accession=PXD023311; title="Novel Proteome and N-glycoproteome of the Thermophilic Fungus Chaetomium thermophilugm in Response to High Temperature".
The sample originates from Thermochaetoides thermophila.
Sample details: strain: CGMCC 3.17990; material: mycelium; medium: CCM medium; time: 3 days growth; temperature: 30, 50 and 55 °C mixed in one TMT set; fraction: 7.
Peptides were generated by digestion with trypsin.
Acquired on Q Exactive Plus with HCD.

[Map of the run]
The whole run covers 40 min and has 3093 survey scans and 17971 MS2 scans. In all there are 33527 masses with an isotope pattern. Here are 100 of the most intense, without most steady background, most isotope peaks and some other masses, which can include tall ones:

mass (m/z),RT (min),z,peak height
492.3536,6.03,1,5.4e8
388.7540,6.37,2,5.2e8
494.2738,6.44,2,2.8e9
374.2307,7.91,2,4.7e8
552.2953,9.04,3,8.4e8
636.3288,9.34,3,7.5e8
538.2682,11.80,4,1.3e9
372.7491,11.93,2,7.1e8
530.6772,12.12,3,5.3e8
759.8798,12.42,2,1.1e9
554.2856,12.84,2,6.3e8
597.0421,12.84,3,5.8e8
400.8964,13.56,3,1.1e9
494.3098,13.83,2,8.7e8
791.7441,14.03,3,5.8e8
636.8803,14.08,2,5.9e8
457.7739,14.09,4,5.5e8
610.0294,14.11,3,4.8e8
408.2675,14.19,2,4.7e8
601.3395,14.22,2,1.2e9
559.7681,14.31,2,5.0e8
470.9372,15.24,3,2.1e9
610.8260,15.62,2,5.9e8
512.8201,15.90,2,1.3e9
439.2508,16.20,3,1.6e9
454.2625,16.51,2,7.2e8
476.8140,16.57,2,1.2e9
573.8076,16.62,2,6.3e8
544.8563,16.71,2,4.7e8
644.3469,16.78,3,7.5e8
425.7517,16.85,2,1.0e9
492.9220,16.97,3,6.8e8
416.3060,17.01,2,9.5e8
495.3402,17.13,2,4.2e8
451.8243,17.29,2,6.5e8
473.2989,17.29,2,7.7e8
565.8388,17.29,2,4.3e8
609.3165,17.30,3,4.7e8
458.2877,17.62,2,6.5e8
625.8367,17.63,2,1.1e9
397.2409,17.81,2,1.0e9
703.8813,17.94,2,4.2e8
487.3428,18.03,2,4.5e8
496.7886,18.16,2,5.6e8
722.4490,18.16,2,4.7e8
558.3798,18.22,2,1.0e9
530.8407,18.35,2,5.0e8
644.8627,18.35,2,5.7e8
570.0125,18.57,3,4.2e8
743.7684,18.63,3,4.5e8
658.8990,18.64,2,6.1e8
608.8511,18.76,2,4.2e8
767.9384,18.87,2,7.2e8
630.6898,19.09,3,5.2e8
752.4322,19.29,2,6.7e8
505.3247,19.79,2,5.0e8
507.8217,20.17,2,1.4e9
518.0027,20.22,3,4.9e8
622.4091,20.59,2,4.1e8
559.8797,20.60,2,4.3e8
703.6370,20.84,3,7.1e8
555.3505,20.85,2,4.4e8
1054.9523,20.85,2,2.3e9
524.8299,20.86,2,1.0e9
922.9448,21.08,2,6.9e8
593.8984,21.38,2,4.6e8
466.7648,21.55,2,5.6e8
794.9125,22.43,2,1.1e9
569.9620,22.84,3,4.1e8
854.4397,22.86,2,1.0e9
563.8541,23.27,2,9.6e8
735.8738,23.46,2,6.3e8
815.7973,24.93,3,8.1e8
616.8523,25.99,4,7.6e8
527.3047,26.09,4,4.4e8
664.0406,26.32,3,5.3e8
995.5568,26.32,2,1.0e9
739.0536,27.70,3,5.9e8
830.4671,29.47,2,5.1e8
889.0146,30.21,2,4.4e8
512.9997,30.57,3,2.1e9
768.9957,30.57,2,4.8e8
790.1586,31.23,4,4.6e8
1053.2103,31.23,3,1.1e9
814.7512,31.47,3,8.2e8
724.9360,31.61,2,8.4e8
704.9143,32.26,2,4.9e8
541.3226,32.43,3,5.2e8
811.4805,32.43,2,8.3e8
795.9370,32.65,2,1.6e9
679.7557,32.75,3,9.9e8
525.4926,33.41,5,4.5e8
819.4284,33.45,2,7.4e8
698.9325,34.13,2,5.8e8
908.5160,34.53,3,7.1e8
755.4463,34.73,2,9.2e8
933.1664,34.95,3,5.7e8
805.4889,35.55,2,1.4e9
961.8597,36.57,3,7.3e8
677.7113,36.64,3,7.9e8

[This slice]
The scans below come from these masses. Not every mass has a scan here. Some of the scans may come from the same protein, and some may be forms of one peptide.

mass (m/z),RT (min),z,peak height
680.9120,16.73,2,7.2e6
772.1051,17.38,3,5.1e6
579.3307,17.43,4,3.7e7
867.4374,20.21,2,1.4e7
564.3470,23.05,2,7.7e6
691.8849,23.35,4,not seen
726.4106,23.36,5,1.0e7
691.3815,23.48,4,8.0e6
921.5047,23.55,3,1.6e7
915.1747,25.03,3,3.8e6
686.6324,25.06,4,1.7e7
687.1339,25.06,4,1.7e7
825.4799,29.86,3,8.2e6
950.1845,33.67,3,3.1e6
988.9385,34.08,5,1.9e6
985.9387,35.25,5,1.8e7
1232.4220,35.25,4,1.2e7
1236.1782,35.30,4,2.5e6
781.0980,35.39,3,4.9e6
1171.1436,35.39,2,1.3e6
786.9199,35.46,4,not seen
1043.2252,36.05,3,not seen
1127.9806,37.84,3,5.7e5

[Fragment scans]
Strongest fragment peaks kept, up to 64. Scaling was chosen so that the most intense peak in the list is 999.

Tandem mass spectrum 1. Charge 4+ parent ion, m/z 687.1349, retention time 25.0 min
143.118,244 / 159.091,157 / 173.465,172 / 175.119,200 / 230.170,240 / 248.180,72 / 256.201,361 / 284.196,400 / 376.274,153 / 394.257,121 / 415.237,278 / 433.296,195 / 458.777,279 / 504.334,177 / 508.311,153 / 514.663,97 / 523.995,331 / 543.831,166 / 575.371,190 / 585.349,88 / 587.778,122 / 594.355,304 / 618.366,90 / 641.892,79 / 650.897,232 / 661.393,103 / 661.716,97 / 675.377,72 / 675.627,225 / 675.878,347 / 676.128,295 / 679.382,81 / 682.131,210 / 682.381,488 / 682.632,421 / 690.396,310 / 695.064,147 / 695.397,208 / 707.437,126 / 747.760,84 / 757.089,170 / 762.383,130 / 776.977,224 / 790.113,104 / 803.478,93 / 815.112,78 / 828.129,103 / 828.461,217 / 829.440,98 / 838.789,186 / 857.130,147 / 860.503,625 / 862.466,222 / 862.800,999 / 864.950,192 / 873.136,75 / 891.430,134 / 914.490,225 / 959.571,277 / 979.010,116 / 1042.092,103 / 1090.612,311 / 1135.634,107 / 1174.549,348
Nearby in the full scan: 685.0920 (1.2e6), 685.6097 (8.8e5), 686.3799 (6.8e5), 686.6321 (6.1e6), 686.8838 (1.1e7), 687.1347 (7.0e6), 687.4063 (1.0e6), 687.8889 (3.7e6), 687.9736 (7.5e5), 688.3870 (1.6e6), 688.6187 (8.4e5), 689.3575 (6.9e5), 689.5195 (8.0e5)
Call: (+229.16)-AK(+229.16)EEVATLLRPGEETWVNSR via the M+2 peak (prob. 99%)
Protein: DUF7918 domain-containing protein (CTHT_0042800, G0SAM4, Chaetomium thermophilum)
Marked peaks: 175.119 y1+; 762.383 y6+; 891.430 y7+; 1174.549 y10+; 587.778 y10++; 829.440 y14++; 864.950 y15++; 914.490 y16++; 979.010 y17++; 815.112 y19+++; 394.257 b3++; 458.777 b4++; 508.311 b5++; 543.831 b6++; 594.355 b7++; 650.897 b8++; 707.437 b9++; 523.995 b10+++; 618.366 b13+++; 1042.092 b15++; 695.064 b15+++; 757.089 b16+++; 790.113 b17+++; 828.129 b18+++; 857.130 b19+++; 585.349 b7-H2O++; 641.892 b8-H2O++; 776.977 b10-NH3++; 682.131 p-H2O++++; 682.381 p-NH3++++; 159.091 immonium W; 230.170 intact tag; 682.632 p-NH3++++ isotope; 695.397 b15+++ isotope; 828.461 b18+++ isotope

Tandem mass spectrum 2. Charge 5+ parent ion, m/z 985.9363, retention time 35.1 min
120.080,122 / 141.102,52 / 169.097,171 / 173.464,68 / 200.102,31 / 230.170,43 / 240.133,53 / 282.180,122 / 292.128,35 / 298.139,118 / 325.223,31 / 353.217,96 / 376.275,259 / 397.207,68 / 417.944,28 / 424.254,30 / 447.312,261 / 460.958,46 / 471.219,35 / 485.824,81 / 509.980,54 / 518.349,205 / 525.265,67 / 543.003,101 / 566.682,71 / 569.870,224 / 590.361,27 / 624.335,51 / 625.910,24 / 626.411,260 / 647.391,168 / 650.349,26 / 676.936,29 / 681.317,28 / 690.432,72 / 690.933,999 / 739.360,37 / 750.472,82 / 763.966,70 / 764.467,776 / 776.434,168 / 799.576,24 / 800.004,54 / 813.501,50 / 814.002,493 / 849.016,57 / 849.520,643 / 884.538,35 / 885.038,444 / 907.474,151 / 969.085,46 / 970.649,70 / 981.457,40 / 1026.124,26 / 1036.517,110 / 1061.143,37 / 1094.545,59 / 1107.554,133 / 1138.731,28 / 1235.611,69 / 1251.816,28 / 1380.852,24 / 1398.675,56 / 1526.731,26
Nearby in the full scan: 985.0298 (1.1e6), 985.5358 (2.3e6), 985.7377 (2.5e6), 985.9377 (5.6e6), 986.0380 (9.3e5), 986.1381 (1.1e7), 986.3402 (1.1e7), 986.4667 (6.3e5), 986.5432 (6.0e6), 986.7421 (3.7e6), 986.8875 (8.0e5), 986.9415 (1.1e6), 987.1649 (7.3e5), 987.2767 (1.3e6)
Call: (+229.16)-K(+229.16)LVGNPALEFVAAPALAPAEVQVDQNLLAQYQAEMEEAAK(+229.16) via the M+1 peak (prob. 40%) / (+229.16)-K(+229.16)LVGNPALEFVAAPALAPAEVQVDQN(+0.98)LLAQYQAEMEEAAK(+229.16) (prob. 35%) / (+229.16)-K(+229.16)LVGNPALEFVAAPALAPAEVQ(+0.98)VDQNLLAQYQAEMEEAAK(+229.16) (prob. 10%) / (+229.16)-K(+229.16)LVGNPALEFVAAPALAPAEVQVDQ(+0.98)NLLAQYQAEMEEAAK(+229.16) (prob. 10%)
Protein: GTP-binding nuclear protein (CTHT_0053970, G0SBL1, Chaetomium thermophilum)
Marked peaks (best match): 376.275 y1+; 447.312 y2+; 518.349 y3+; 647.391 y4+; 776.434 y5+; 907.474 y6+; 1036.517 y7+; 1107.554 y8+; 1235.611 y9+; 1398.675 y10+; 1526.731 y11+; 799.576 b3+; 970.649 b5+; 485.824 b5++; 1138.731 b7+; 569.870 b7++; 1251.816 b8+; 626.411 b8++; 1380.852 b9+; 690.933 b9++; 764.467 b10++; 814.002 b11++; 849.520 b12++; 885.038 b13++; 969.085 b15++; 1061.143 b17++; 141.102 internal PA-CO; 169.097 internal PA; 200.102 internal AQ; 240.133 internal AAP; 282.180 internal PAL; 292.128 internal QY; 298.139 internal PAE; 353.217 internal APAL; 397.207 internal PAEV; 471.219 internal QVDQ; 525.265 internal PAEVQ; 624.335 internal PAEVQV; 120.080 immonium F; 230.170 intact tag

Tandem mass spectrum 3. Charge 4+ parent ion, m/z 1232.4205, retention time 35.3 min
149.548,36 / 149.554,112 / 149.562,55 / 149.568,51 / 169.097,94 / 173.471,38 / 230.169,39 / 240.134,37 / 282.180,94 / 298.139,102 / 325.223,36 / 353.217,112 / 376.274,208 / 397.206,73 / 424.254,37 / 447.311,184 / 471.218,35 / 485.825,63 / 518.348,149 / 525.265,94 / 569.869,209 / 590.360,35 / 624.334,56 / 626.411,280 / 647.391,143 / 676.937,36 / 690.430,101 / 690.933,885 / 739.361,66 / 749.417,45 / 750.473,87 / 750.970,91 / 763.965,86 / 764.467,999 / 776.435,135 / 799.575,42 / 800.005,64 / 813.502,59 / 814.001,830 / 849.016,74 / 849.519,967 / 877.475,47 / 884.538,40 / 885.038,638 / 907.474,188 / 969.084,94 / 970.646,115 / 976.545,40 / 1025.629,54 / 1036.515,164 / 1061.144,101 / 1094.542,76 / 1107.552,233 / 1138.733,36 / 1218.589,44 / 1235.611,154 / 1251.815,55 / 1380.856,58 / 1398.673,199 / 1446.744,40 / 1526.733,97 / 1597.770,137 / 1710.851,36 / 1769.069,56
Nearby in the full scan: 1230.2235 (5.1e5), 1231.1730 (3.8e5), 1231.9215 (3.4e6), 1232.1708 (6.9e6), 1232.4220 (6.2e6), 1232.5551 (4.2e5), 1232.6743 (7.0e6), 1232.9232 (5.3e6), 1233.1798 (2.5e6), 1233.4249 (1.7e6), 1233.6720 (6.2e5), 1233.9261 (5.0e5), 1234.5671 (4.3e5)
Call: (+229.16)-K(+229.16)LVGNPALEFVAAPALAPAEVQVDQNLLAQYQAEMEEAAK(+229.16) via the M+2 peak (prob. 70%) / (+229.16)-K(+229.16)LVGNPALEFVAAPALAPAEVQVDQN(+0.98)LLAQYQAEMEEAAK(+229.16) via the M+1 peak (prob. 20%) / (+229.16)-K(+229.16)LVGNPALEFVAAPALAPAEVQ(+0.98)VDQNLLAQYQAEMEEAAK(+229.16) via the M+1 peak (prob. 5%) / (+229.16)-K(+229.16)LVGNPALEFVAAPALAPAEVQVDQ(+0.98)NLLAQYQAEMEEAAK(+229.16) via the M+1 peak (prob. 5%)
Protein: GTP-binding nuclear protein (CTHT_0053970, G0SBL1, Chaetomium thermophilum)
Marked peaks (best match): 376.274 y1+; 447.311 y2+; 518.348 y3+; 647.391 y4+; 776.435 y5+; 907.474 y6+; 1036.515 y7+; 1107.552 y8+; 1235.611 y9+; 1398.673 y10+; 1526.733 y11+; 1597.770 y12+; 1710.851 y13+; 799.575 b3+; 970.646 b5+; 485.825 b5++; 1138.733 b7+; 569.869 b7++; 1251.815 b8+; 626.411 b8++; 1380.856 b9+; 690.933 b9++; 764.467 b10++; 814.001 b11++; 849.519 b12++; 1769.069 b13+; 885.038 b13++; 969.084 b15++; 1025.629 b16++; 1061.144 b17++; 1218.589 y9-NH3+; 169.097 internal PA; 240.134 internal AAP; 282.180 internal PAL; 298.139 internal PAE; 353.217 internal APAL; 397.206 internal PAEV; 471.218 internal QVDQ; 525.265 internal PAEVQ; 624.334 internal PAEVQV; 230.169 intact tag

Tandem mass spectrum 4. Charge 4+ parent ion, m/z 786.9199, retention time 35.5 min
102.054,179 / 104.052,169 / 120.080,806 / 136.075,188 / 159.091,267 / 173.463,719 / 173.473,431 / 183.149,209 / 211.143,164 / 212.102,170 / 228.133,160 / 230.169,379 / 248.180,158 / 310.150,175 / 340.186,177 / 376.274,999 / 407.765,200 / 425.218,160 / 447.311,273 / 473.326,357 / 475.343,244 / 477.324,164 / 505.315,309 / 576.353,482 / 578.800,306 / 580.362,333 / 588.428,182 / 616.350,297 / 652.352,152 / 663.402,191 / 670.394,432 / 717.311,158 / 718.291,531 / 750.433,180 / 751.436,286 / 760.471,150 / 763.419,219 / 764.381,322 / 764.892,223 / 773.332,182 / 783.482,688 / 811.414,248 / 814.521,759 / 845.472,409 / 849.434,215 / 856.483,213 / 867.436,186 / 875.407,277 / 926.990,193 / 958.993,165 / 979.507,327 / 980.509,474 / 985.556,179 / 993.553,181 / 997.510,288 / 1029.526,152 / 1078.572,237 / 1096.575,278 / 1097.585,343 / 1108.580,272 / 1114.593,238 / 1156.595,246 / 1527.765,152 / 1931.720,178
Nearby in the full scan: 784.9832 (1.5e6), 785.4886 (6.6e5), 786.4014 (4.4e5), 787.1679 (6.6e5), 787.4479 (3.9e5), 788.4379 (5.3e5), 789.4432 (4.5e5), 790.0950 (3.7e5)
Call: (+229.16)-LTPEIMAEIDEVLNNK(+229.16)PPEVM(+15.99)MR via the M+1 peak (prob. 40%) / (+229.16)-LTPEIMAEIDEVLNNK(+229.16)PPEVMM(+15.99)R via the M+1 peak (prob. 35%)
Protein: Putative voltage-gated protein (CTHT_0063760, G0SEH4, Chaetomium thermophilum), if the peptide is right
Marked peaks (best match): 875.407 y7+; 958.993 y14++; 670.394 b4+; 783.482 b5+; 985.556 b7+; 1114.593 b8+; 811.414 y7-CH4SO+; 926.990 y14-CH4SO++; 1096.575 b8-H2O+; 102.054 immonium E; 104.052 immonium M; 230.169 intact tag; 1097.585 b8-H2O+ isotope

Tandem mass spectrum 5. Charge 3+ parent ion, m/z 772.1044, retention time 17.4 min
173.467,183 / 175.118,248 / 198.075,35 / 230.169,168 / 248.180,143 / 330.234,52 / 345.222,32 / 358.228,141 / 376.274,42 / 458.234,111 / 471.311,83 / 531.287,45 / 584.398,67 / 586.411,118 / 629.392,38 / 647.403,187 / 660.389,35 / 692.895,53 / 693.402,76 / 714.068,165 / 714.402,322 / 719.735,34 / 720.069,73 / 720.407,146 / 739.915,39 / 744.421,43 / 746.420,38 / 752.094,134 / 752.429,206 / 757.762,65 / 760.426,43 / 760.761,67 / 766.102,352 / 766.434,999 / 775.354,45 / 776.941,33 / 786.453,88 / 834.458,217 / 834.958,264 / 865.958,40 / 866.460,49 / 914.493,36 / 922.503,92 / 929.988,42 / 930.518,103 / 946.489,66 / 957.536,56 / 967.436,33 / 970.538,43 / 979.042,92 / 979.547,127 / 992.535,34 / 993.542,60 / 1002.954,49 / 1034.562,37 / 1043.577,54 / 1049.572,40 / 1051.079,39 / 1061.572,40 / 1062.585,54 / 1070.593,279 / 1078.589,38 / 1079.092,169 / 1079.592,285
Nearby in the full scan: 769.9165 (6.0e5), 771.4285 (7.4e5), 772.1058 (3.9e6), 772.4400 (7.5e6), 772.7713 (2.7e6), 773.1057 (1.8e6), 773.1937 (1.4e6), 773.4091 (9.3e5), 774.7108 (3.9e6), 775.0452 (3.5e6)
Call: (+229.16)-QLLC(+57.02)AAAIGTRPADK(+229.16)DR (prob. 99%)
Protein: Inosine-5'-monophosphate dehydrogenase (CTHT_0060430, G0SF13, Chaetomium thermophilum)
Marked peaks: 175.118 y1+; 647.403 y3+; 930.518 y6+; 865.958 y14++; 922.503 y15++; 979.042 y16++; 358.228 b1+; 471.311 b2+; 584.398 b3+; 744.421 b4+; 957.536 b7+; 692.895 b11++; 776.941 b13++; 834.458 b14++; 1070.593 b16++; 629.392 y3-H2O+; 970.538 y16-NH3++; 330.234 a1+; 766.102 p-H2O+++; 766.434 p-NH3+++; 230.169 intact tag; 693.402 b11++ isotope; 834.958 b14++ isotope; 866.460 y14++ isotope; 979.547 y16++ isotope

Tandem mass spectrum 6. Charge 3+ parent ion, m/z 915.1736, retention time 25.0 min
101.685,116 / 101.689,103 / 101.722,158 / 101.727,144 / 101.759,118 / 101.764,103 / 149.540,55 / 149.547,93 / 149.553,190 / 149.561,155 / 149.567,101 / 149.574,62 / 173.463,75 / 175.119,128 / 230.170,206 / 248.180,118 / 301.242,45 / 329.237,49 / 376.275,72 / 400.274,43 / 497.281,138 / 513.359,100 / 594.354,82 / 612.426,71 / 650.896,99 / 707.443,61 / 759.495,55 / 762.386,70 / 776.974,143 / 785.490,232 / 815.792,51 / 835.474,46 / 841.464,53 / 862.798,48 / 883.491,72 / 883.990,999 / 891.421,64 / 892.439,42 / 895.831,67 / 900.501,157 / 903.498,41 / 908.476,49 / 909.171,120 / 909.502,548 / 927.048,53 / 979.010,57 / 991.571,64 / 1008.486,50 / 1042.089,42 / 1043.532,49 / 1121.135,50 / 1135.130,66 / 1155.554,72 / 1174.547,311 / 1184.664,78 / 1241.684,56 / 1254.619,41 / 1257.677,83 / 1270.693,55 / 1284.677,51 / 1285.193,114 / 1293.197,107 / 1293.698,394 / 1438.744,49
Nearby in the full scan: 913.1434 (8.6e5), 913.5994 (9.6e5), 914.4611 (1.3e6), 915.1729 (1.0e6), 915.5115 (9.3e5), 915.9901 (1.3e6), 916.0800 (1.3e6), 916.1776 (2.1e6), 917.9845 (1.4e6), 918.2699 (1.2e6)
Call: (+229.16)-AK(+229.16)EEVATLLRPGEETWVNSR (prob. 99%)
Protein: DUF7918 domain-containing protein (CTHT_0042800, G0SAM4, Chaetomium thermophilum)
Marked peaks: 175.119 y1+; 762.386 y6+; 891.421 y7+; 1174.547 y10+; 979.010 y17++; 1043.532 y18++; 594.354 b7++; 650.896 b8++; 707.443 b9++; 785.490 b10++; 927.048 b13++; 991.571 b14++; 1042.089 b15++; 1135.130 b16++; 1184.664 b17++; 1241.684 b18++; 1285.193 b19++; 776.974 b10-NH3++; 909.171 p-H2O+++; 909.502 p-NH3+++; 230.170 intact tag

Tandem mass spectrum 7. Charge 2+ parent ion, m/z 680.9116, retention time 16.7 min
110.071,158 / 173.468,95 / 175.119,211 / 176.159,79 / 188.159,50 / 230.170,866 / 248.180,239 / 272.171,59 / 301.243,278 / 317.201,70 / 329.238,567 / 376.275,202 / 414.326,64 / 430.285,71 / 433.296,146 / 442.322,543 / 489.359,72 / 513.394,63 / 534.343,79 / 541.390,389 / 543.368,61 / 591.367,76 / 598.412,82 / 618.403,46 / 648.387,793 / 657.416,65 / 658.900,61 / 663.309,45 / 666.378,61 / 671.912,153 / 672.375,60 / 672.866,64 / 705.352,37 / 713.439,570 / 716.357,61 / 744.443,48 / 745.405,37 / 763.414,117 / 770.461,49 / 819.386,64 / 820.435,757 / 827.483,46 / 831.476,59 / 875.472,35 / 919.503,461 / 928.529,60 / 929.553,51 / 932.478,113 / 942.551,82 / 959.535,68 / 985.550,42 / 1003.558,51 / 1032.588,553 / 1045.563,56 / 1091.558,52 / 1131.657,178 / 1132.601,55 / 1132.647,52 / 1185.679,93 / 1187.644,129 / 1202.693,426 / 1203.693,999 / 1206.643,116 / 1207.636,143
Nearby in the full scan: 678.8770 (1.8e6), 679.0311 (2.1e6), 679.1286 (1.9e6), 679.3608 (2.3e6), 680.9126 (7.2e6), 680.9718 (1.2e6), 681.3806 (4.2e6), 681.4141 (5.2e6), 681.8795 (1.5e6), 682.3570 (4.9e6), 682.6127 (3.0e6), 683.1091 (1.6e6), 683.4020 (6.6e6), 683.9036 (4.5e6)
Call: (+229.16)-VLVGDGGTGK(+229.16) (prob. 99%)
Protein: GTP-binding nuclear protein (CTHT_0053970, G0SBL1, Chaetomium thermophilum)
Marked peaks: 376.275 y1+; 433.296 y2+; 534.343 y3+; 591.367 y4+; 648.387 y5+; 763.414 y6+; 820.435 y7+; 919.503 y8+; 1032.588 y9+; 329.238 b1+; 442.322 b2+; 541.390 b3+; 598.412 b4+; 713.439 b5+; 770.461 b6+; 827.483 b7+; 928.529 b8+; 985.550 b9+; 745.405 y6-H2O+; 301.243 a1+; 414.326 a2+; 513.394 a3+; 671.912 p-H2O++; 230.170 intact tag

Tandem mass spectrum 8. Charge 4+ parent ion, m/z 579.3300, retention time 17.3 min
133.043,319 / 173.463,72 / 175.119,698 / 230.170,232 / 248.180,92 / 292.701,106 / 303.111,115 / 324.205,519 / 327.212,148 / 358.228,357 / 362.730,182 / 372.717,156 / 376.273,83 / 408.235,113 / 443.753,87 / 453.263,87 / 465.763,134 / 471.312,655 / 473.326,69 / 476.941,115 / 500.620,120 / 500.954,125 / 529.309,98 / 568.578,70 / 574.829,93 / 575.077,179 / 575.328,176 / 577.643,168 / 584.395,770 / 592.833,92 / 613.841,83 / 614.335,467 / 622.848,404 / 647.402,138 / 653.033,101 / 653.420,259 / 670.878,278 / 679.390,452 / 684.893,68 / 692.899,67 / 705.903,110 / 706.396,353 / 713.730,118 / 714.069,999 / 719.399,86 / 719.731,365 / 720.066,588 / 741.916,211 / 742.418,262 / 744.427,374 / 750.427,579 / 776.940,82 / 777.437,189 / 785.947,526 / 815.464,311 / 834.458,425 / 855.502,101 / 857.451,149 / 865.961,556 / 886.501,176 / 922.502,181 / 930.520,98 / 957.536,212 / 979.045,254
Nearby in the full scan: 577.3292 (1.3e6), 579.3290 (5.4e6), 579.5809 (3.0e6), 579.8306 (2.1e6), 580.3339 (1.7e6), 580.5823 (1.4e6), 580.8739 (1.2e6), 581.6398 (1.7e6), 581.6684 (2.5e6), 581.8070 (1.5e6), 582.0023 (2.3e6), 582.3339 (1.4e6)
The same neutral mass as scan 5, in a different charge state and at about the same time. Shared peaks include scan 5's b13++, b14++, y1+, y3+, y6+, y14++, y15++ and y16++.
Call: (+229.16)-QLLC(+57.02)AAAIGTRPADK(+229.16)DR (prob. 99%)
Protein: Inosine-5'-monophosphate dehydrogenase (CTHT_0060430, G0SF13, Chaetomium thermophilum)
Marked peaks: 175.119 y1+; 647.402 y3+; 324.205 y3++; 930.520 y6+; 465.763 y6++; 622.848 y9++; 679.390 y10++; 453.263 y10+++; 476.941 y11+++; 750.427 y12++; 500.620 y12+++; 785.947 y13++; 865.961 y14++; 577.643 y14+++; 922.502 y15++; 979.045 y16++; 653.033 y16+++; 358.228 b1+; 471.312 b2+; 584.395 b3+; 744.427 b4+; 815.464 b5+; 886.501 b6+; 957.536 b7+; 692.899 b11++; 776.940 b13++; 834.458 b14++; 714.069 b16+++; 372.717 y4-H2O++; 408.235 y5-H2O++; 613.841 y9-H2O++; 614.335 y9-NH3++; 670.878 y10-NH3++; 705.903 y11-H2O++; 706.396 y11-NH3++; 741.916 y12-NH3++; 777.437 y13-NH3++; 857.451 y14-NH3++; 574.829 p-H2O++++; 575.077 p-NH3++++; 303.111 internal C(+57.02)AA; 133.043 immonium C(cam); 230.170 intact tag; 500.954 y12+++ isotope; 575.328 p-NH3++++ isotope; 742.418 y12-NH3++ isotope

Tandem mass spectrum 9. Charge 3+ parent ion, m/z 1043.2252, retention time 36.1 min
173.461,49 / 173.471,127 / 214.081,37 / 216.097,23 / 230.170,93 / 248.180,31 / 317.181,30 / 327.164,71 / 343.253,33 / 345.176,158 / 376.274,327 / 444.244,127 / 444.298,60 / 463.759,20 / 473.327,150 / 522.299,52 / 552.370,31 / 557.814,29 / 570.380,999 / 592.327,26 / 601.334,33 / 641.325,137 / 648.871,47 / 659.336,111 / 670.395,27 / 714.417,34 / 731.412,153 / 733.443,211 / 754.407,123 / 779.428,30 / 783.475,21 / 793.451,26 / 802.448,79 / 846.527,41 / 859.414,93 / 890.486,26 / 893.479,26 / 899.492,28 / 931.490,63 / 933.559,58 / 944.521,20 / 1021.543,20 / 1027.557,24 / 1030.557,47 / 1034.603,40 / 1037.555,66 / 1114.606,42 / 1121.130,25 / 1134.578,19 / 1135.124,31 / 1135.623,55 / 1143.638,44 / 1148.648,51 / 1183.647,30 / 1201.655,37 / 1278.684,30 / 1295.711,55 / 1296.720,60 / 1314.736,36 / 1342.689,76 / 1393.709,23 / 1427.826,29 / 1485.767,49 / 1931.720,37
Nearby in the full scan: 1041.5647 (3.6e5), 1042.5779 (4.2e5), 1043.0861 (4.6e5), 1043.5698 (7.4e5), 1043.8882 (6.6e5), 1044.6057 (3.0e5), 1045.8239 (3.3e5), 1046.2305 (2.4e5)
Call: (+229.16)-LTPEIMAEIDEVLNNK(+229.16)PPEVMMR (prob. 90%)
Protein: Putative voltage-gated protein (CTHT_0063760, G0SEH4, Chaetomium thermophilum)
Marked peaks: 859.414 y7+; 779.428 y11++; 893.479 y13++; 343.253 b1+; 444.298 b2+; 670.395 b4+; 783.475 b5+; 1114.606 b8+; 1342.689 b10+; 1135.124 b16++; 1183.647 b17++; 1296.720 b19++; 1037.555 p-NH3+++; 230.170 intact tag; 1135.623 b16++ isotope

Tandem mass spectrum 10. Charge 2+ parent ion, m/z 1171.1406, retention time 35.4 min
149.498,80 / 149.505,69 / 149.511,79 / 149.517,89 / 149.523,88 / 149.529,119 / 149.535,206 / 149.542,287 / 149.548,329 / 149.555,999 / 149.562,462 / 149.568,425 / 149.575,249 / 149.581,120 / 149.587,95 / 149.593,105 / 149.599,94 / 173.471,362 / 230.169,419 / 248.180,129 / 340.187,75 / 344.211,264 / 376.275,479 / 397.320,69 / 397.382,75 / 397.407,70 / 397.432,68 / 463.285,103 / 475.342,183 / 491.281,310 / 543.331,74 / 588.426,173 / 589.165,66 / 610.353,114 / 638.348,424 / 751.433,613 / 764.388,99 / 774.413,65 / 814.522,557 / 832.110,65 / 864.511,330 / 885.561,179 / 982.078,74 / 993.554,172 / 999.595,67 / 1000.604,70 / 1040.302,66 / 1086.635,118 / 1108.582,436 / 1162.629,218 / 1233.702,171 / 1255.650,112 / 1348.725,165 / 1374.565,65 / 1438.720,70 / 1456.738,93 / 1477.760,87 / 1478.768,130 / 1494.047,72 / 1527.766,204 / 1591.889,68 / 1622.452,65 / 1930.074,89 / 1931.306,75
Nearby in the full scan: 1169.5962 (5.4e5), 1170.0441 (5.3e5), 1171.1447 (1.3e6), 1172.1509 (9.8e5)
Call: (+229.16)-NFFLLEDFSNAPELVK(+229.16) (prob. 99%)
Protein: Ubiquitin thiolesterase-like protein (CTHT_0065550, G0SG97, Chaetomium thermophilum)
Marked peaks: 376.275 y1+; 475.342 y2+; 588.426 y3+; 814.522 y5+; 885.561 y6+; 999.595 y7+; 1086.635 y8+; 1233.702 y9+; 1348.725 y10+; 1477.760 y11+; 344.211 b1+; 491.281 b2+; 638.348 b3+; 751.433 b4+; 864.511 b5+; 993.554 b6+; 1108.582 b7+; 1255.650 b8+; 1456.738 b10+; 1527.766 b11+; 1438.720 b10-H2O+; 463.285 a2+; 610.353 a3+; 1162.629 p-NH3++; 340.187 internal PEL; 230.169 intact tag; 1000.604 y7+ isotope; 1478.768 y11+ isotope

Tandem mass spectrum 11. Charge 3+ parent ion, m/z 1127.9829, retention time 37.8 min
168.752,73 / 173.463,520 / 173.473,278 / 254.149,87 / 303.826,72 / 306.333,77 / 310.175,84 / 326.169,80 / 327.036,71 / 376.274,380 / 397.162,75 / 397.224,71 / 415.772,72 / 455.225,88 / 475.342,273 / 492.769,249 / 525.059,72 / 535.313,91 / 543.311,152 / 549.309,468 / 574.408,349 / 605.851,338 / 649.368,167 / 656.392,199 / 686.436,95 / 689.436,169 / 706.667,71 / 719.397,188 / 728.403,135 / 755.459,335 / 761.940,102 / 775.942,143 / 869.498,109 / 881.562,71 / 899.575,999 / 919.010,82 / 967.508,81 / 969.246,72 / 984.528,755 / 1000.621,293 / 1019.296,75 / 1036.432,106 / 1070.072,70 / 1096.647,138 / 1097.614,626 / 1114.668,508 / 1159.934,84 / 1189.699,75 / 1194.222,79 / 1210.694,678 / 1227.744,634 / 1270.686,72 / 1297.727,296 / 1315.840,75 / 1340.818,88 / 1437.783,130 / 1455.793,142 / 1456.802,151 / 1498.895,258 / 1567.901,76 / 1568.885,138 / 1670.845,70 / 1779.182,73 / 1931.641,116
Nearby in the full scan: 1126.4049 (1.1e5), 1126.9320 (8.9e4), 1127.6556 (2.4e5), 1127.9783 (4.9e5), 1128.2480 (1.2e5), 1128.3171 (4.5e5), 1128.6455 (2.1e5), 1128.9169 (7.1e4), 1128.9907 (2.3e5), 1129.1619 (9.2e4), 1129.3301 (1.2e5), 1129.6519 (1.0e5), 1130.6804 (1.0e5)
Call: unidentified

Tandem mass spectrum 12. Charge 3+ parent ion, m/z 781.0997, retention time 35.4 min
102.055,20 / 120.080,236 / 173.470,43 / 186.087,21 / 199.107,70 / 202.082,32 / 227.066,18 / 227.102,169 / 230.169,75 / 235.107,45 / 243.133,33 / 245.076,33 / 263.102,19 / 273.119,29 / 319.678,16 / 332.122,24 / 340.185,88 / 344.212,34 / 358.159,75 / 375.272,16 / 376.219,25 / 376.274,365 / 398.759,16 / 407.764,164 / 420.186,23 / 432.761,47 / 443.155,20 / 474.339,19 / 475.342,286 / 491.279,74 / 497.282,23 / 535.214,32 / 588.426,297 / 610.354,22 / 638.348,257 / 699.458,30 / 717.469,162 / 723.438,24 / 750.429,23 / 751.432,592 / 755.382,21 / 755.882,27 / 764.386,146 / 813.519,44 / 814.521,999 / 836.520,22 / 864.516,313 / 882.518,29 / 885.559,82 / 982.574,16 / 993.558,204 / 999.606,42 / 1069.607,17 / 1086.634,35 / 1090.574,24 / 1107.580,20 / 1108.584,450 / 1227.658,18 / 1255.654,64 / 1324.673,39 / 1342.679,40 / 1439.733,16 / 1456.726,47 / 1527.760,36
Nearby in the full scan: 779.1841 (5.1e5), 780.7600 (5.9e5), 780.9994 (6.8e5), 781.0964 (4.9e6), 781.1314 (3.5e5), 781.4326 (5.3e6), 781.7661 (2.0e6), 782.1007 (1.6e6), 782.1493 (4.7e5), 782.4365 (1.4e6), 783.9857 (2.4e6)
The same neutral mass as scan 10, in a different charge state and at about the same time. Shared peaks include scan 10's b11+, y1+, y2+, y3+, y5+, y6+, y7+ and y8+.
Call: (+229.16)-NFFLLEDFSNAPELVK(+229.16) (prob. 99%)
Protein: Ubiquitin thiolesterase-like protein (CTHT_0065550, G0SG97, Chaetomium thermophilum)
Marked peaks: 376.274 y1+; 475.342 y2+; 588.426 y3+; 717.469 y4+; 814.521 y5+; 407.764 y5++; 885.559 y6+; 999.606 y7+; 1086.634 y8+; 344.212 b1+; 491.279 b2+; 638.348 b3+; 751.432 b4+; 864.516 b5+; 993.558 b6+; 1108.584 b7+; 1255.654 b8+; 1342.679 b9+; 1456.726 b10+; 1527.760 b11+; 699.458 y4-H2O+; 398.759 y5-H2O++; 982.574 y7-NH3+; 1069.607 y8-NH3+; 1090.574 b7-H2O+; 1324.673 b9-H2O+; 610.354 a3+; 723.438 a4+; 836.520 a5+; 1227.658 a8+; 186.087 internal NA; 199.107 internal PE-CO; 202.082 internal SN; 227.066 internal ED-H2O; 227.102 internal PE; 235.107 internal FS; 243.133 internal LE; 245.076 internal ED; 263.102 internal DF; 273.119 internal SNA; 340.185 internal PEL; 358.159 internal LED; 420.186 internal FSNA; 102.055 immonium E; 120.080 immonium F; 230.169 intact tag

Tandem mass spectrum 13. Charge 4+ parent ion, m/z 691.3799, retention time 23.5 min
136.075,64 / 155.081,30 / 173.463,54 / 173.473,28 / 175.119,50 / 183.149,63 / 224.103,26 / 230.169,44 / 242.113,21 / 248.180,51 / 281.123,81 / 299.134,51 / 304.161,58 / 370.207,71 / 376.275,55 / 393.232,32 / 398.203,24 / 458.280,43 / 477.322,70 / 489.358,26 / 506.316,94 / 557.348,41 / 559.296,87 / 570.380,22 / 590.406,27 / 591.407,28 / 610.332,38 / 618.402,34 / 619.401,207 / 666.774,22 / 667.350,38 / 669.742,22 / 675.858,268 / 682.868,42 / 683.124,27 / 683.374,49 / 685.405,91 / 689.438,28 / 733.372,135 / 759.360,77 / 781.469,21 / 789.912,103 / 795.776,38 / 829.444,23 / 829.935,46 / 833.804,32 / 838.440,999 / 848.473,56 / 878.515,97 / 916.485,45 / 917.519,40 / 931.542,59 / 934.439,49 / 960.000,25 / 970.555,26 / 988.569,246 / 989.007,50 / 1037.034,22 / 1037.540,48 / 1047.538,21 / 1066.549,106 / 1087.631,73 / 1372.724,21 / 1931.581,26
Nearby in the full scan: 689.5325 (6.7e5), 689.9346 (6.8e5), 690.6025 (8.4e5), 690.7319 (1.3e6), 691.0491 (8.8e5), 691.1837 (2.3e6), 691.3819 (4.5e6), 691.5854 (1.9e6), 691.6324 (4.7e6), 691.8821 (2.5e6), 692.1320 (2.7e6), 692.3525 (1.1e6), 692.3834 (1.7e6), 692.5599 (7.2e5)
Call: (+229.16)-YIIAPGSGVPIDQRPPIPTQEER (prob. 99%)
Protein: Uncharacterized protein (CTHT_0048350, G0SAZ6, Chaetomium thermophilum)
Marked peaks: 175.119 y1+; 304.161 y2+; 759.360 y6+; 1066.549 y9+; 675.858 y11++; 733.372 y12++; 789.912 y13++; 838.440 y14++; 559.296 y14+++; 916.485 y16++; 960.000 y17++; 1037.034 y19++; 393.232 b1+; 506.316 b2+; 619.401 b3+; 931.542 b7+; 988.569 b8+; 1087.631 b9+; 667.350 y11-NH3++; 970.555 b8-H2O+; 591.407 a3+; 155.081 internal PG; 224.103 internal PGS-H2O; 242.113 internal PGS; 299.134 internal PGSG; 398.203 internal PGSGV; 610.332 internal PIDQR; 136.075 immonium Y; 230.169 intact tag; 1037.540 y19++ isotope

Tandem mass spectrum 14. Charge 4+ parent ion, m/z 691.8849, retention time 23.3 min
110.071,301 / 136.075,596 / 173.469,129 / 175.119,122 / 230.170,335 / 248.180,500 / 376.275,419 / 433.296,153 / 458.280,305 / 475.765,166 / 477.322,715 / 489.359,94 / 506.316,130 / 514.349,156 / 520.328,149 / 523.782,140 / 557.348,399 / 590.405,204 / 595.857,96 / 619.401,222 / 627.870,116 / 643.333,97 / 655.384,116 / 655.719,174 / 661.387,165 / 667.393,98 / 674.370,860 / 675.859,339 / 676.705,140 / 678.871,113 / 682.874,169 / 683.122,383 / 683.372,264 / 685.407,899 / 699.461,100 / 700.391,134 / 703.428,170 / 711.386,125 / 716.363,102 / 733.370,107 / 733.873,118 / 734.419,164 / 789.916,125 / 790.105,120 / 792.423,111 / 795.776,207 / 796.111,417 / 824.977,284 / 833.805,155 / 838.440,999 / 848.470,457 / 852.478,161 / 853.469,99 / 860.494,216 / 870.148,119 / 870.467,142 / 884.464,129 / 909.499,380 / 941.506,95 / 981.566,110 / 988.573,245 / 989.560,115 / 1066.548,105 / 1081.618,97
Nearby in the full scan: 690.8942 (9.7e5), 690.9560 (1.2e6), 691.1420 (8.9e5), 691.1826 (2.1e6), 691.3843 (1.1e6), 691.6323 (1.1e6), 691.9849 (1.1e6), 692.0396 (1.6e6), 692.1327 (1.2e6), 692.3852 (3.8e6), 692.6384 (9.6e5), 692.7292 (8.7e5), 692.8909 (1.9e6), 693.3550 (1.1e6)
Call: (+229.16)-YIIAPGSGVPIDQRPPIPTQEER via the M+2 peak (prob. 90%)
Protein: Uncharacterized protein (CTHT_0048350, G0SAZ6, Chaetomium thermophilum)
Marked peaks: 175.119 y1+; 1066.548 y9+; 675.859 y11++; 733.370 y12++; 789.916 y13++; 838.440 y14++; 506.316 b2+; 619.401 b3+; 988.573 b8+; 136.075 immonium Y; 230.170 intact tag; 733.873 y12++ isotope

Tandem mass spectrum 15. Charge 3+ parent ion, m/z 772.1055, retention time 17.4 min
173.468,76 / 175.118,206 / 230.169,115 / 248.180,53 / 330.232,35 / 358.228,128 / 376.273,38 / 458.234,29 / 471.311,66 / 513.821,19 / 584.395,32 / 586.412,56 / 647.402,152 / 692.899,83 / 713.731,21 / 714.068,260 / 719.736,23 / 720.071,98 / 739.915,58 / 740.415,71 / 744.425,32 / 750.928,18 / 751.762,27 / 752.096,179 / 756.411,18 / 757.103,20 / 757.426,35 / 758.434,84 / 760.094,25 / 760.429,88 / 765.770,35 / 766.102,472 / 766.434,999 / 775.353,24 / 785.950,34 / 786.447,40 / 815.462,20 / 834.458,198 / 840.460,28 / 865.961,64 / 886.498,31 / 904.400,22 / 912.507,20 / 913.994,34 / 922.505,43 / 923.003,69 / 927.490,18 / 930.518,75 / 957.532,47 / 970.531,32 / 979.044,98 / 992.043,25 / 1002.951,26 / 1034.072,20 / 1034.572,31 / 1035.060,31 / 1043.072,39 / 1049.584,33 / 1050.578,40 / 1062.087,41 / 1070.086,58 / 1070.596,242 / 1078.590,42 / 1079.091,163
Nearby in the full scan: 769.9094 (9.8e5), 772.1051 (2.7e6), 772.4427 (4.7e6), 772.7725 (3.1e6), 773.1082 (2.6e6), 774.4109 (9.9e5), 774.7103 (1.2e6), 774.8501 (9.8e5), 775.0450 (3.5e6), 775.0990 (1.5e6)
The same precursor as scan 5 and at about the same time. Shared peaks include that scan's b14++, b16++, y1+, y3+, y6+, y14++, y15++ and y16++.
Call: (+229.16)-QLLC(+57.02)AAAIGTRPADK(+229.16)DR (prob. 99%)
Protein: Inosine-5'-monophosphate dehydrogenase (CTHT_0060430, G0SF13, Chaetomium thermophilum)
Marked peaks: 175.118 y1+; 647.402 y3+; 930.518 y6+; 785.950 y13++; 865.961 y14++; 922.505 y15++; 979.044 y16++; 358.228 b1+; 471.311 b2+; 584.395 b3+; 744.425 b4+; 815.462 b5+; 886.498 b6+; 957.532 b7+; 692.899 b11++; 834.458 b14++; 1070.596 b16++; 912.507 y6-H2O+; 913.994 y15-NH3++; 970.531 y16-NH3++; 1062.087 b16-NH3++; 330.232 a1+; 766.102 p-H2O+++; 766.434 p-NH3+++; 756.411 internal PADK(+229.16)D; 230.169 intact tag; 786.447 y13++ isotope; 923.003 y15++ isotope

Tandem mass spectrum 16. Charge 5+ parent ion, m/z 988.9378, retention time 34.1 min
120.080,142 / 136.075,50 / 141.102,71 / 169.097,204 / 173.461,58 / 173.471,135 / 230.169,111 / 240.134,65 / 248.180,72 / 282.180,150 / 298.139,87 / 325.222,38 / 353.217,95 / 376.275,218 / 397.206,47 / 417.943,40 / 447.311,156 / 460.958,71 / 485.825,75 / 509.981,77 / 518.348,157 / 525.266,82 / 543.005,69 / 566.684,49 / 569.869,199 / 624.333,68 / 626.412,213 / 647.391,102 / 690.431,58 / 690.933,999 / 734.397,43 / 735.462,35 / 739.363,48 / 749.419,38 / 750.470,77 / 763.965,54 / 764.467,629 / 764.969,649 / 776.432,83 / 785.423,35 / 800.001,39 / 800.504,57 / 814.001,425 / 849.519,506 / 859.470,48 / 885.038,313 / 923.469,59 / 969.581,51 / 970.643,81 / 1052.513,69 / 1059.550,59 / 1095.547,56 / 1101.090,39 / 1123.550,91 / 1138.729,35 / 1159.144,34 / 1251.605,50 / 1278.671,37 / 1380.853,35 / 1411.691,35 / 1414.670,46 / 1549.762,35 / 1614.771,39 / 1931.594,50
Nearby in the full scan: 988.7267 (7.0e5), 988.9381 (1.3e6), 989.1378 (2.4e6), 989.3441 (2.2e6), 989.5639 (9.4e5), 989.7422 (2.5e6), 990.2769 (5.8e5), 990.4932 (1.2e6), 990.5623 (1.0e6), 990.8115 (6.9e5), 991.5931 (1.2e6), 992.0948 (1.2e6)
Call: (+229.16)-K(+229.16)LVGNPALEFVAAPALAPAEVQVDQNLLAQYQAEM(+15.99)EEAAK(+229.16) (prob. 90%)
Protein: GTP-binding nuclear protein (CTHT_0053970, G0SBL1, Chaetomium thermophilum)
Marked peaks: 376.275 y1+; 447.311 y2+; 518.348 y3+; 647.391 y4+; 776.432 y5+; 923.469 y6+; 1052.513 y7+; 1123.550 y8+; 1251.605 y9+; 1414.670 y10+; 970.643 b5+; 485.825 b5++; 1138.729 b7+; 569.869 b7++; 626.412 b8++; 1380.853 b9+; 690.933 b9++; 764.467 b10++; 814.001 b11++; 849.519 b12++; 885.038 b13++; 859.470 y6-CH4SO+; 1059.550 y8-CH4SO+; 1549.762 y12-CH4SO+; 141.102 internal PA-CO; 169.097 internal PA; 240.134 internal AAP; 282.180 internal PAL; 298.139 internal PAE; 353.217 internal APAL; 397.206 internal PAEV; 525.266 internal PAEVQ; 624.333 internal PAEVQV; 120.080 immonium F; 136.075 immonium Y; 230.169 intact tag; 764.969 b10++ isotope

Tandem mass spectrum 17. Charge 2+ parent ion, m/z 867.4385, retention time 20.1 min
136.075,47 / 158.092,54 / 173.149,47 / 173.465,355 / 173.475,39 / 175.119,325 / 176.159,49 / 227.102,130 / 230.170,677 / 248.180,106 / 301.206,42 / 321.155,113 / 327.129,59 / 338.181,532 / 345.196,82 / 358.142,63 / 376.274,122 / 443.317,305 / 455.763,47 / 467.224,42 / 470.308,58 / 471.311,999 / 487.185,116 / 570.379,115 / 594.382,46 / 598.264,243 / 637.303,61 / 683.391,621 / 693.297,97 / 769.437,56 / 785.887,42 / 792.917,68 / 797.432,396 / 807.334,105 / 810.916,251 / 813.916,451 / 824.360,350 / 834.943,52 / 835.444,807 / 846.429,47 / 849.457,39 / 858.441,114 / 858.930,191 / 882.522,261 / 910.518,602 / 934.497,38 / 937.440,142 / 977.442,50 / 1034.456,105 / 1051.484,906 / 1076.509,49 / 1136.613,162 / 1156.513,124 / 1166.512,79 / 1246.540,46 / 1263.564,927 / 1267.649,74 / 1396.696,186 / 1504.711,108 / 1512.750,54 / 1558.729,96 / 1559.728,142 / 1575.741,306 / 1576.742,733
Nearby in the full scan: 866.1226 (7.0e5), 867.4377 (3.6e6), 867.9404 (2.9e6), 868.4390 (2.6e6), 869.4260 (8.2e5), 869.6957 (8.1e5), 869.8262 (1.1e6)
Call: (+42.01)-AK(+229.16)PDNLPEMEYR (prob. 99%)
Protein: Putative voltage-gated protein (CTHT_0063760, G0SEH4, Chaetomium thermophilum)
Marked peaks: 175.119 y1+; 338.181 y2+; 467.224 y3+; 598.264 y4+; 824.360 y6+; 937.440 y7+; 1051.484 y8+; 1166.512 y9+; 1263.564 y10+; 810.916 y11++; 471.311 b2+; 683.391 b4+; 797.432 b5+; 910.518 b6+; 455.763 b6++; 1136.613 b8+; 1267.649 b9+; 1396.696 b10+; 158.092 y1-NH3+; 321.155 y2-NH3+; 807.334 y6-NH3+; 1034.456 y8-NH3+; 1246.540 y10-NH3+; 443.317 a2+; 769.437 a5+; 882.522 a6+; 858.441 p-H2O++; 858.930 p-NH3++; 227.102 internal PE; 327.129 internal PDN; 358.142 internal PEM; 487.185 internal PEME; 136.075 immonium Y; 230.170 intact tag

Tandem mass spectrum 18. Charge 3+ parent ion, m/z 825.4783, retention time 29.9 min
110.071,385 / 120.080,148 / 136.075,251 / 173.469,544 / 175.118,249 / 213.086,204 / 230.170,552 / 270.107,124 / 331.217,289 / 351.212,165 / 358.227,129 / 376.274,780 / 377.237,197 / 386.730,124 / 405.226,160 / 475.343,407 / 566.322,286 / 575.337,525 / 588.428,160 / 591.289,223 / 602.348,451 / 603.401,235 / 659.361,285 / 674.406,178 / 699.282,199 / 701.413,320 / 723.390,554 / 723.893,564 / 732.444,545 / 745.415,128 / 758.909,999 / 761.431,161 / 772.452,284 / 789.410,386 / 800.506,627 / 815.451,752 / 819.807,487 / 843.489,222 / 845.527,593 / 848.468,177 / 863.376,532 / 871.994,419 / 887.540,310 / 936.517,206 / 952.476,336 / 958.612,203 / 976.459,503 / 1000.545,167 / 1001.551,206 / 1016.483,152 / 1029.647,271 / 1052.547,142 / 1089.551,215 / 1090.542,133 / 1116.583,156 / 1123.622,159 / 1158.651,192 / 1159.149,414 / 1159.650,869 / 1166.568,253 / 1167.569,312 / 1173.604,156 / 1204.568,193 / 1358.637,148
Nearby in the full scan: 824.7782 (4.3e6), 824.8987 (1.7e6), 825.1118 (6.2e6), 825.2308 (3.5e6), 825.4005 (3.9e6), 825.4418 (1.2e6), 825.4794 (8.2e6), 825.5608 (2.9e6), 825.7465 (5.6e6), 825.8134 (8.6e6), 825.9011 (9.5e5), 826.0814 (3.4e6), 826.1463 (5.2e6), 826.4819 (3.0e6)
Call: (+229.16)-QTGK(+229.16)EEWQAIIEQVK(+229.16) (prob. 99%)
Protein: Putative voltage-gated protein (CTHT_0063760, G0SEH4, Chaetomium thermophilum)
Marked peaks: 376.274 y1+; 475.343 y2+; 603.401 y3+; 732.444 y4+; 845.527 y5+; 958.612 y6+; 1029.647 y7+; 358.227 b1+; 566.322 b6++; 659.361 b7++; 723.390 b8++; 758.909 b9++; 815.451 b10++; 871.994 b11++; 936.517 b12++; 1000.545 b13++; 819.807 p-NH3+++; 230.170 intact tag; 723.893 b8++ isotope

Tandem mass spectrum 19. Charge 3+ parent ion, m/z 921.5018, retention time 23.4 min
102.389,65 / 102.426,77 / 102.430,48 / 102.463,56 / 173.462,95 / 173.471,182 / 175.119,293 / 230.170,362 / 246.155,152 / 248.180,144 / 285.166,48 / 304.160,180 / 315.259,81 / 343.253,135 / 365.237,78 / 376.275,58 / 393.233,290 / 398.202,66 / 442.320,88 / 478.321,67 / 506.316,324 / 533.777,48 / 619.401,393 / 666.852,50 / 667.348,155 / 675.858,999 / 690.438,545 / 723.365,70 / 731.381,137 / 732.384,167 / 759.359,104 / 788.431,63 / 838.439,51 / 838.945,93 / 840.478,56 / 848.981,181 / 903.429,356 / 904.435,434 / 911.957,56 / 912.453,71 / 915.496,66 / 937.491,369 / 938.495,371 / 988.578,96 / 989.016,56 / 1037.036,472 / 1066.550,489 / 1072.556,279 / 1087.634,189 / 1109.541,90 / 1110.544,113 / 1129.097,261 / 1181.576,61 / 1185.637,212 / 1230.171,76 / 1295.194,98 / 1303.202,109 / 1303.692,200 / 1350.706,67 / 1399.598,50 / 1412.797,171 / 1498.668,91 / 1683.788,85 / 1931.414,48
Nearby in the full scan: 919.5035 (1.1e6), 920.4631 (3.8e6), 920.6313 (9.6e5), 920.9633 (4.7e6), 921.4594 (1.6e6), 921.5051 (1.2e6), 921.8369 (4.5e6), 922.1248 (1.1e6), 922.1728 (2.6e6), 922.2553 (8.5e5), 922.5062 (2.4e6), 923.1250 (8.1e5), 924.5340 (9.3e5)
The same neutral mass as scan 13, at another charge and at about the same time. Shared peaks include that scan's b9+, y1+, y2+, y6+, y9+, y11++, y14++ and y19++.
Call: (+229.16)-YIIAPGSGVPIDQRPPIPTQEER (prob. 99%)
Protein: Uncharacterized protein (CTHT_0048350, G0SAZ6, Chaetomium thermophilum)
Marked peaks: 175.119 y1+; 304.160 y2+; 759.359 y6+; 1066.550 y9+; 533.777 y9++; 1350.706 y11+; 675.858 y11++; 838.439 y14++; 1037.036 y19++; 1072.556 y20++; 1129.097 y21++; 1185.637 y22++; 393.233 b1+; 506.316 b2+; 619.401 b3+; 690.438 b4+; 1087.634 b9+; 1412.797 b12+; 848.981 b14++; 1230.171 b21++; 666.852 y11-H2O++; 667.348 y11-NH3++; 365.237 a1+; 478.321 a2+; 915.496 p-H2O+++; 285.166 internal QR; 398.202 internal PGSGV; 230.170 intact tag; 838.945 y14++ isotope

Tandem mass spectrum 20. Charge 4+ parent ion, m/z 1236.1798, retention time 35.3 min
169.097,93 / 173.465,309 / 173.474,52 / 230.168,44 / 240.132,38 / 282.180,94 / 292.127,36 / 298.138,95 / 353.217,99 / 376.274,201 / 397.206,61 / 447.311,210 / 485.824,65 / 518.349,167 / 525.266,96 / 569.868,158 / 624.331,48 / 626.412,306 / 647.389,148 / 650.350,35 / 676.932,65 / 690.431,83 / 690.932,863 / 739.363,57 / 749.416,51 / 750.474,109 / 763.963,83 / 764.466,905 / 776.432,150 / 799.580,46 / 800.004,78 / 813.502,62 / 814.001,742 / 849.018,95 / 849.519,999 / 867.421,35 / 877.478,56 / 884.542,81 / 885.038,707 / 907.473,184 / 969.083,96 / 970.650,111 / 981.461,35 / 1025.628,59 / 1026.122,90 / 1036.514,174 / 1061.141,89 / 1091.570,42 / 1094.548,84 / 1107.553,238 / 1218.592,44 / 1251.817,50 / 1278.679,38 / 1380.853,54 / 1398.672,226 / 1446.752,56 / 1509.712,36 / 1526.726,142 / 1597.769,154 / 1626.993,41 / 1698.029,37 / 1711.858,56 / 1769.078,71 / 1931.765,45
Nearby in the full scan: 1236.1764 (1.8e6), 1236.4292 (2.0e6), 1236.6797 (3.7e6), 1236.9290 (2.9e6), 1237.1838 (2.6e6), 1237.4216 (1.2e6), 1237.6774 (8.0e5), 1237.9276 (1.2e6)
Call: (+229.16)-K(+229.16)LVGNPALEFVAAPALAP(+15.99)AEVQVDQNLLAQYQAEMEEAAK(+229.16) via the M+1 peak (prob. 90%)
Protein: GTP-binding nuclear protein (CTHT_0053970, G0SBL1, Chaetomium thermophilum)
Marked peaks: 376.274 y1+; 447.311 y2+; 518.349 y3+; 647.389 y4+; 776.432 y5+; 907.473 y6+; 1036.514 y7+; 1107.553 y8+; 1398.672 y10+; 1526.726 y11+; 1597.769 y12+; 799.580 b3+; 970.650 b5+; 485.824 b5++; 569.868 b7++; 1251.817 b8+; 626.412 b8++; 1380.853 b9+; 690.932 b9++; 764.466 b10++; 1626.993 b11+; 814.001 b11++; 1698.029 b12+; 849.519 b12++; 1769.078 b13+; 885.038 b13++; 969.083 b15++; 1025.628 b16++; 1061.141 b17++; 1218.592 y9-NH3+; 1509.712 y11-NH3+; 169.097 internal PA; 240.132 internal AAP; 282.180 internal PAL; 292.127 internal QY; 353.217 internal APAL; 230.168 intact tag; 1026.122 b16++ isotope

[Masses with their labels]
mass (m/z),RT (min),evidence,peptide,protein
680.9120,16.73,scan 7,(+229.16)-VLVGDGGTGK(+229.16),GTP-binding nuclear protein (G0SBL1)
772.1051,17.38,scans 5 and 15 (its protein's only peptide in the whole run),(+229.16)-QLLC(+57.02)AAAIGTRPADK(+229.16)DR,Inosine-5'-monophosphate dehydrogenase (G0SF13) (rests on one peptide)
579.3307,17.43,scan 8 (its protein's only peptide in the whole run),(+229.16)-QLLC(+57.02)AAAIGTRPADK(+229.16)DR,Inosine-5'-monophosphate dehydrogenase (G0SF13) (rests on one peptide)
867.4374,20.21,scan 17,(+42.01)-AK(+229.16)PDNLPEMEYR,Putative voltage-gated protein (G0SEH4)
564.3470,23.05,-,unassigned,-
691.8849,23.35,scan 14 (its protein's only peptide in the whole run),(+229.16)-YIIAPGSGVPIDQRPPIPTQEER via the M+2 peak,Uncharacterized protein (G0SAZ6) (rests on one peptide)
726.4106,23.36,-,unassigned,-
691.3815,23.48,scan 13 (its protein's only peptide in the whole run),(+229.16)-YIIAPGSGVPIDQRPPIPTQEER,Uncharacterized protein (G0SAZ6) (rests on one peptide)
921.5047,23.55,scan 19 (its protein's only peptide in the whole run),(+229.16)-YIIAPGSGVPIDQRPPIPTQEER,Uncharacterized protein (G0SAZ6) (rests on one peptide)
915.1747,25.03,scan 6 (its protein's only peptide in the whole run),(+229.16)-AK(+229.16)EEVATLLRPGEETWVNSR,DUF7918 domain-containing protein (G0SAM4) (rests on one peptide)
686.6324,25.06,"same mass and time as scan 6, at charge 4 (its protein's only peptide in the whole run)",(+229.16)-AK(+229.16)EEVATLLRPGEETWVNSR,DUF7918 domain-containing protein (G0SAM4) (rests on one peptide)
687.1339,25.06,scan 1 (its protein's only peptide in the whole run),(+229.16)-AK(+229.16)EEVATLLRPGEETWVNSR via the M+2 peak,DUF7918 domain-containing protein (G0SAM4) (rests on one peptide)
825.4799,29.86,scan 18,(+229.16)-QTGK(+229.16)EEWQAIIEQVK(+229.16),Putative voltage-gated protein (G0SEH4)
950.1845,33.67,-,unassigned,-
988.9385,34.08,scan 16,(+229.16)-K(+229.16)LVGNPALEFVAAPALAPAEVQVDQNLLAQYQAEM(+15.99)EEAAK(+229.16),GTP-binding nuclear protein (G0SBL1)
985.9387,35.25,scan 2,(+229.16)-K(+229.16)LVGNPALEFVAAPALAPAEVQVDQNLLAQYQAEMEEAAK(+229.16) via the M+1 peak (uncertain),GTP-binding nuclear protein (G0SBL1)
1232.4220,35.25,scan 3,(+229.16)-K(+229.16)LVGNPALEFVAAPALAPAEVQVDQNLLAQYQAEMEEAAK(+229.16) via the M+2 peak (uncertain),GTP-binding nuclear protein (G0SBL1)
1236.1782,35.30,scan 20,(+229.16)-K(+229.16)LVGNPALEFVAAPALAP(+15.99)AEVQVDQNLLAQYQAEMEEAAK(+229.16) via the M+1 peak,GTP-binding nuclear protein (G0SBL1)
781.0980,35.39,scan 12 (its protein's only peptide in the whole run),(+229.16)-NFFLLEDFSNAPELVK(+229.16),Ubiquitin thiolesterase-like protein (G0SG97) (rests on one peptide)
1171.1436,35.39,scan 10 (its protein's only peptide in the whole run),(+229.16)-NFFLLEDFSNAPELVK(+229.16),Ubiquitin thiolesterase-like protein (G0SG97) (rests on one peptide)
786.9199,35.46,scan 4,(+229.16)-LTPEIMAEIDEVLNNK(+229.16)PPEVM(+15.99)MR via the M+1 peak (only a guess),"Putative voltage-gated protein (G0SEH4), if the peptide is right"
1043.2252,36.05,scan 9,(+229.16)-LTPEIMAEIDEVLNNK(+229.16)PPEVMMR,Putative voltage-gated protein (G0SEH4)
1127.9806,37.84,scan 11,unassigned,-

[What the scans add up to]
- Scans 2, 3, 7, 16 and 20: 2 peptides of GTP-binding nuclear protein (CTHT_0053970, G0SBL1, Chaetomium thermophilum). These scans cover residues 14-23 and 167-206 of its 216 residues.
- Scans 9, 17 and 18: 3 peptides of Putative voltage-gated protein (CTHT_0063760, G0SEH4, Chaetomium thermophilum). These scans cover residues 2-13, 256-270 and 323-345 of its 347 residues. Scan 4 may belong here too.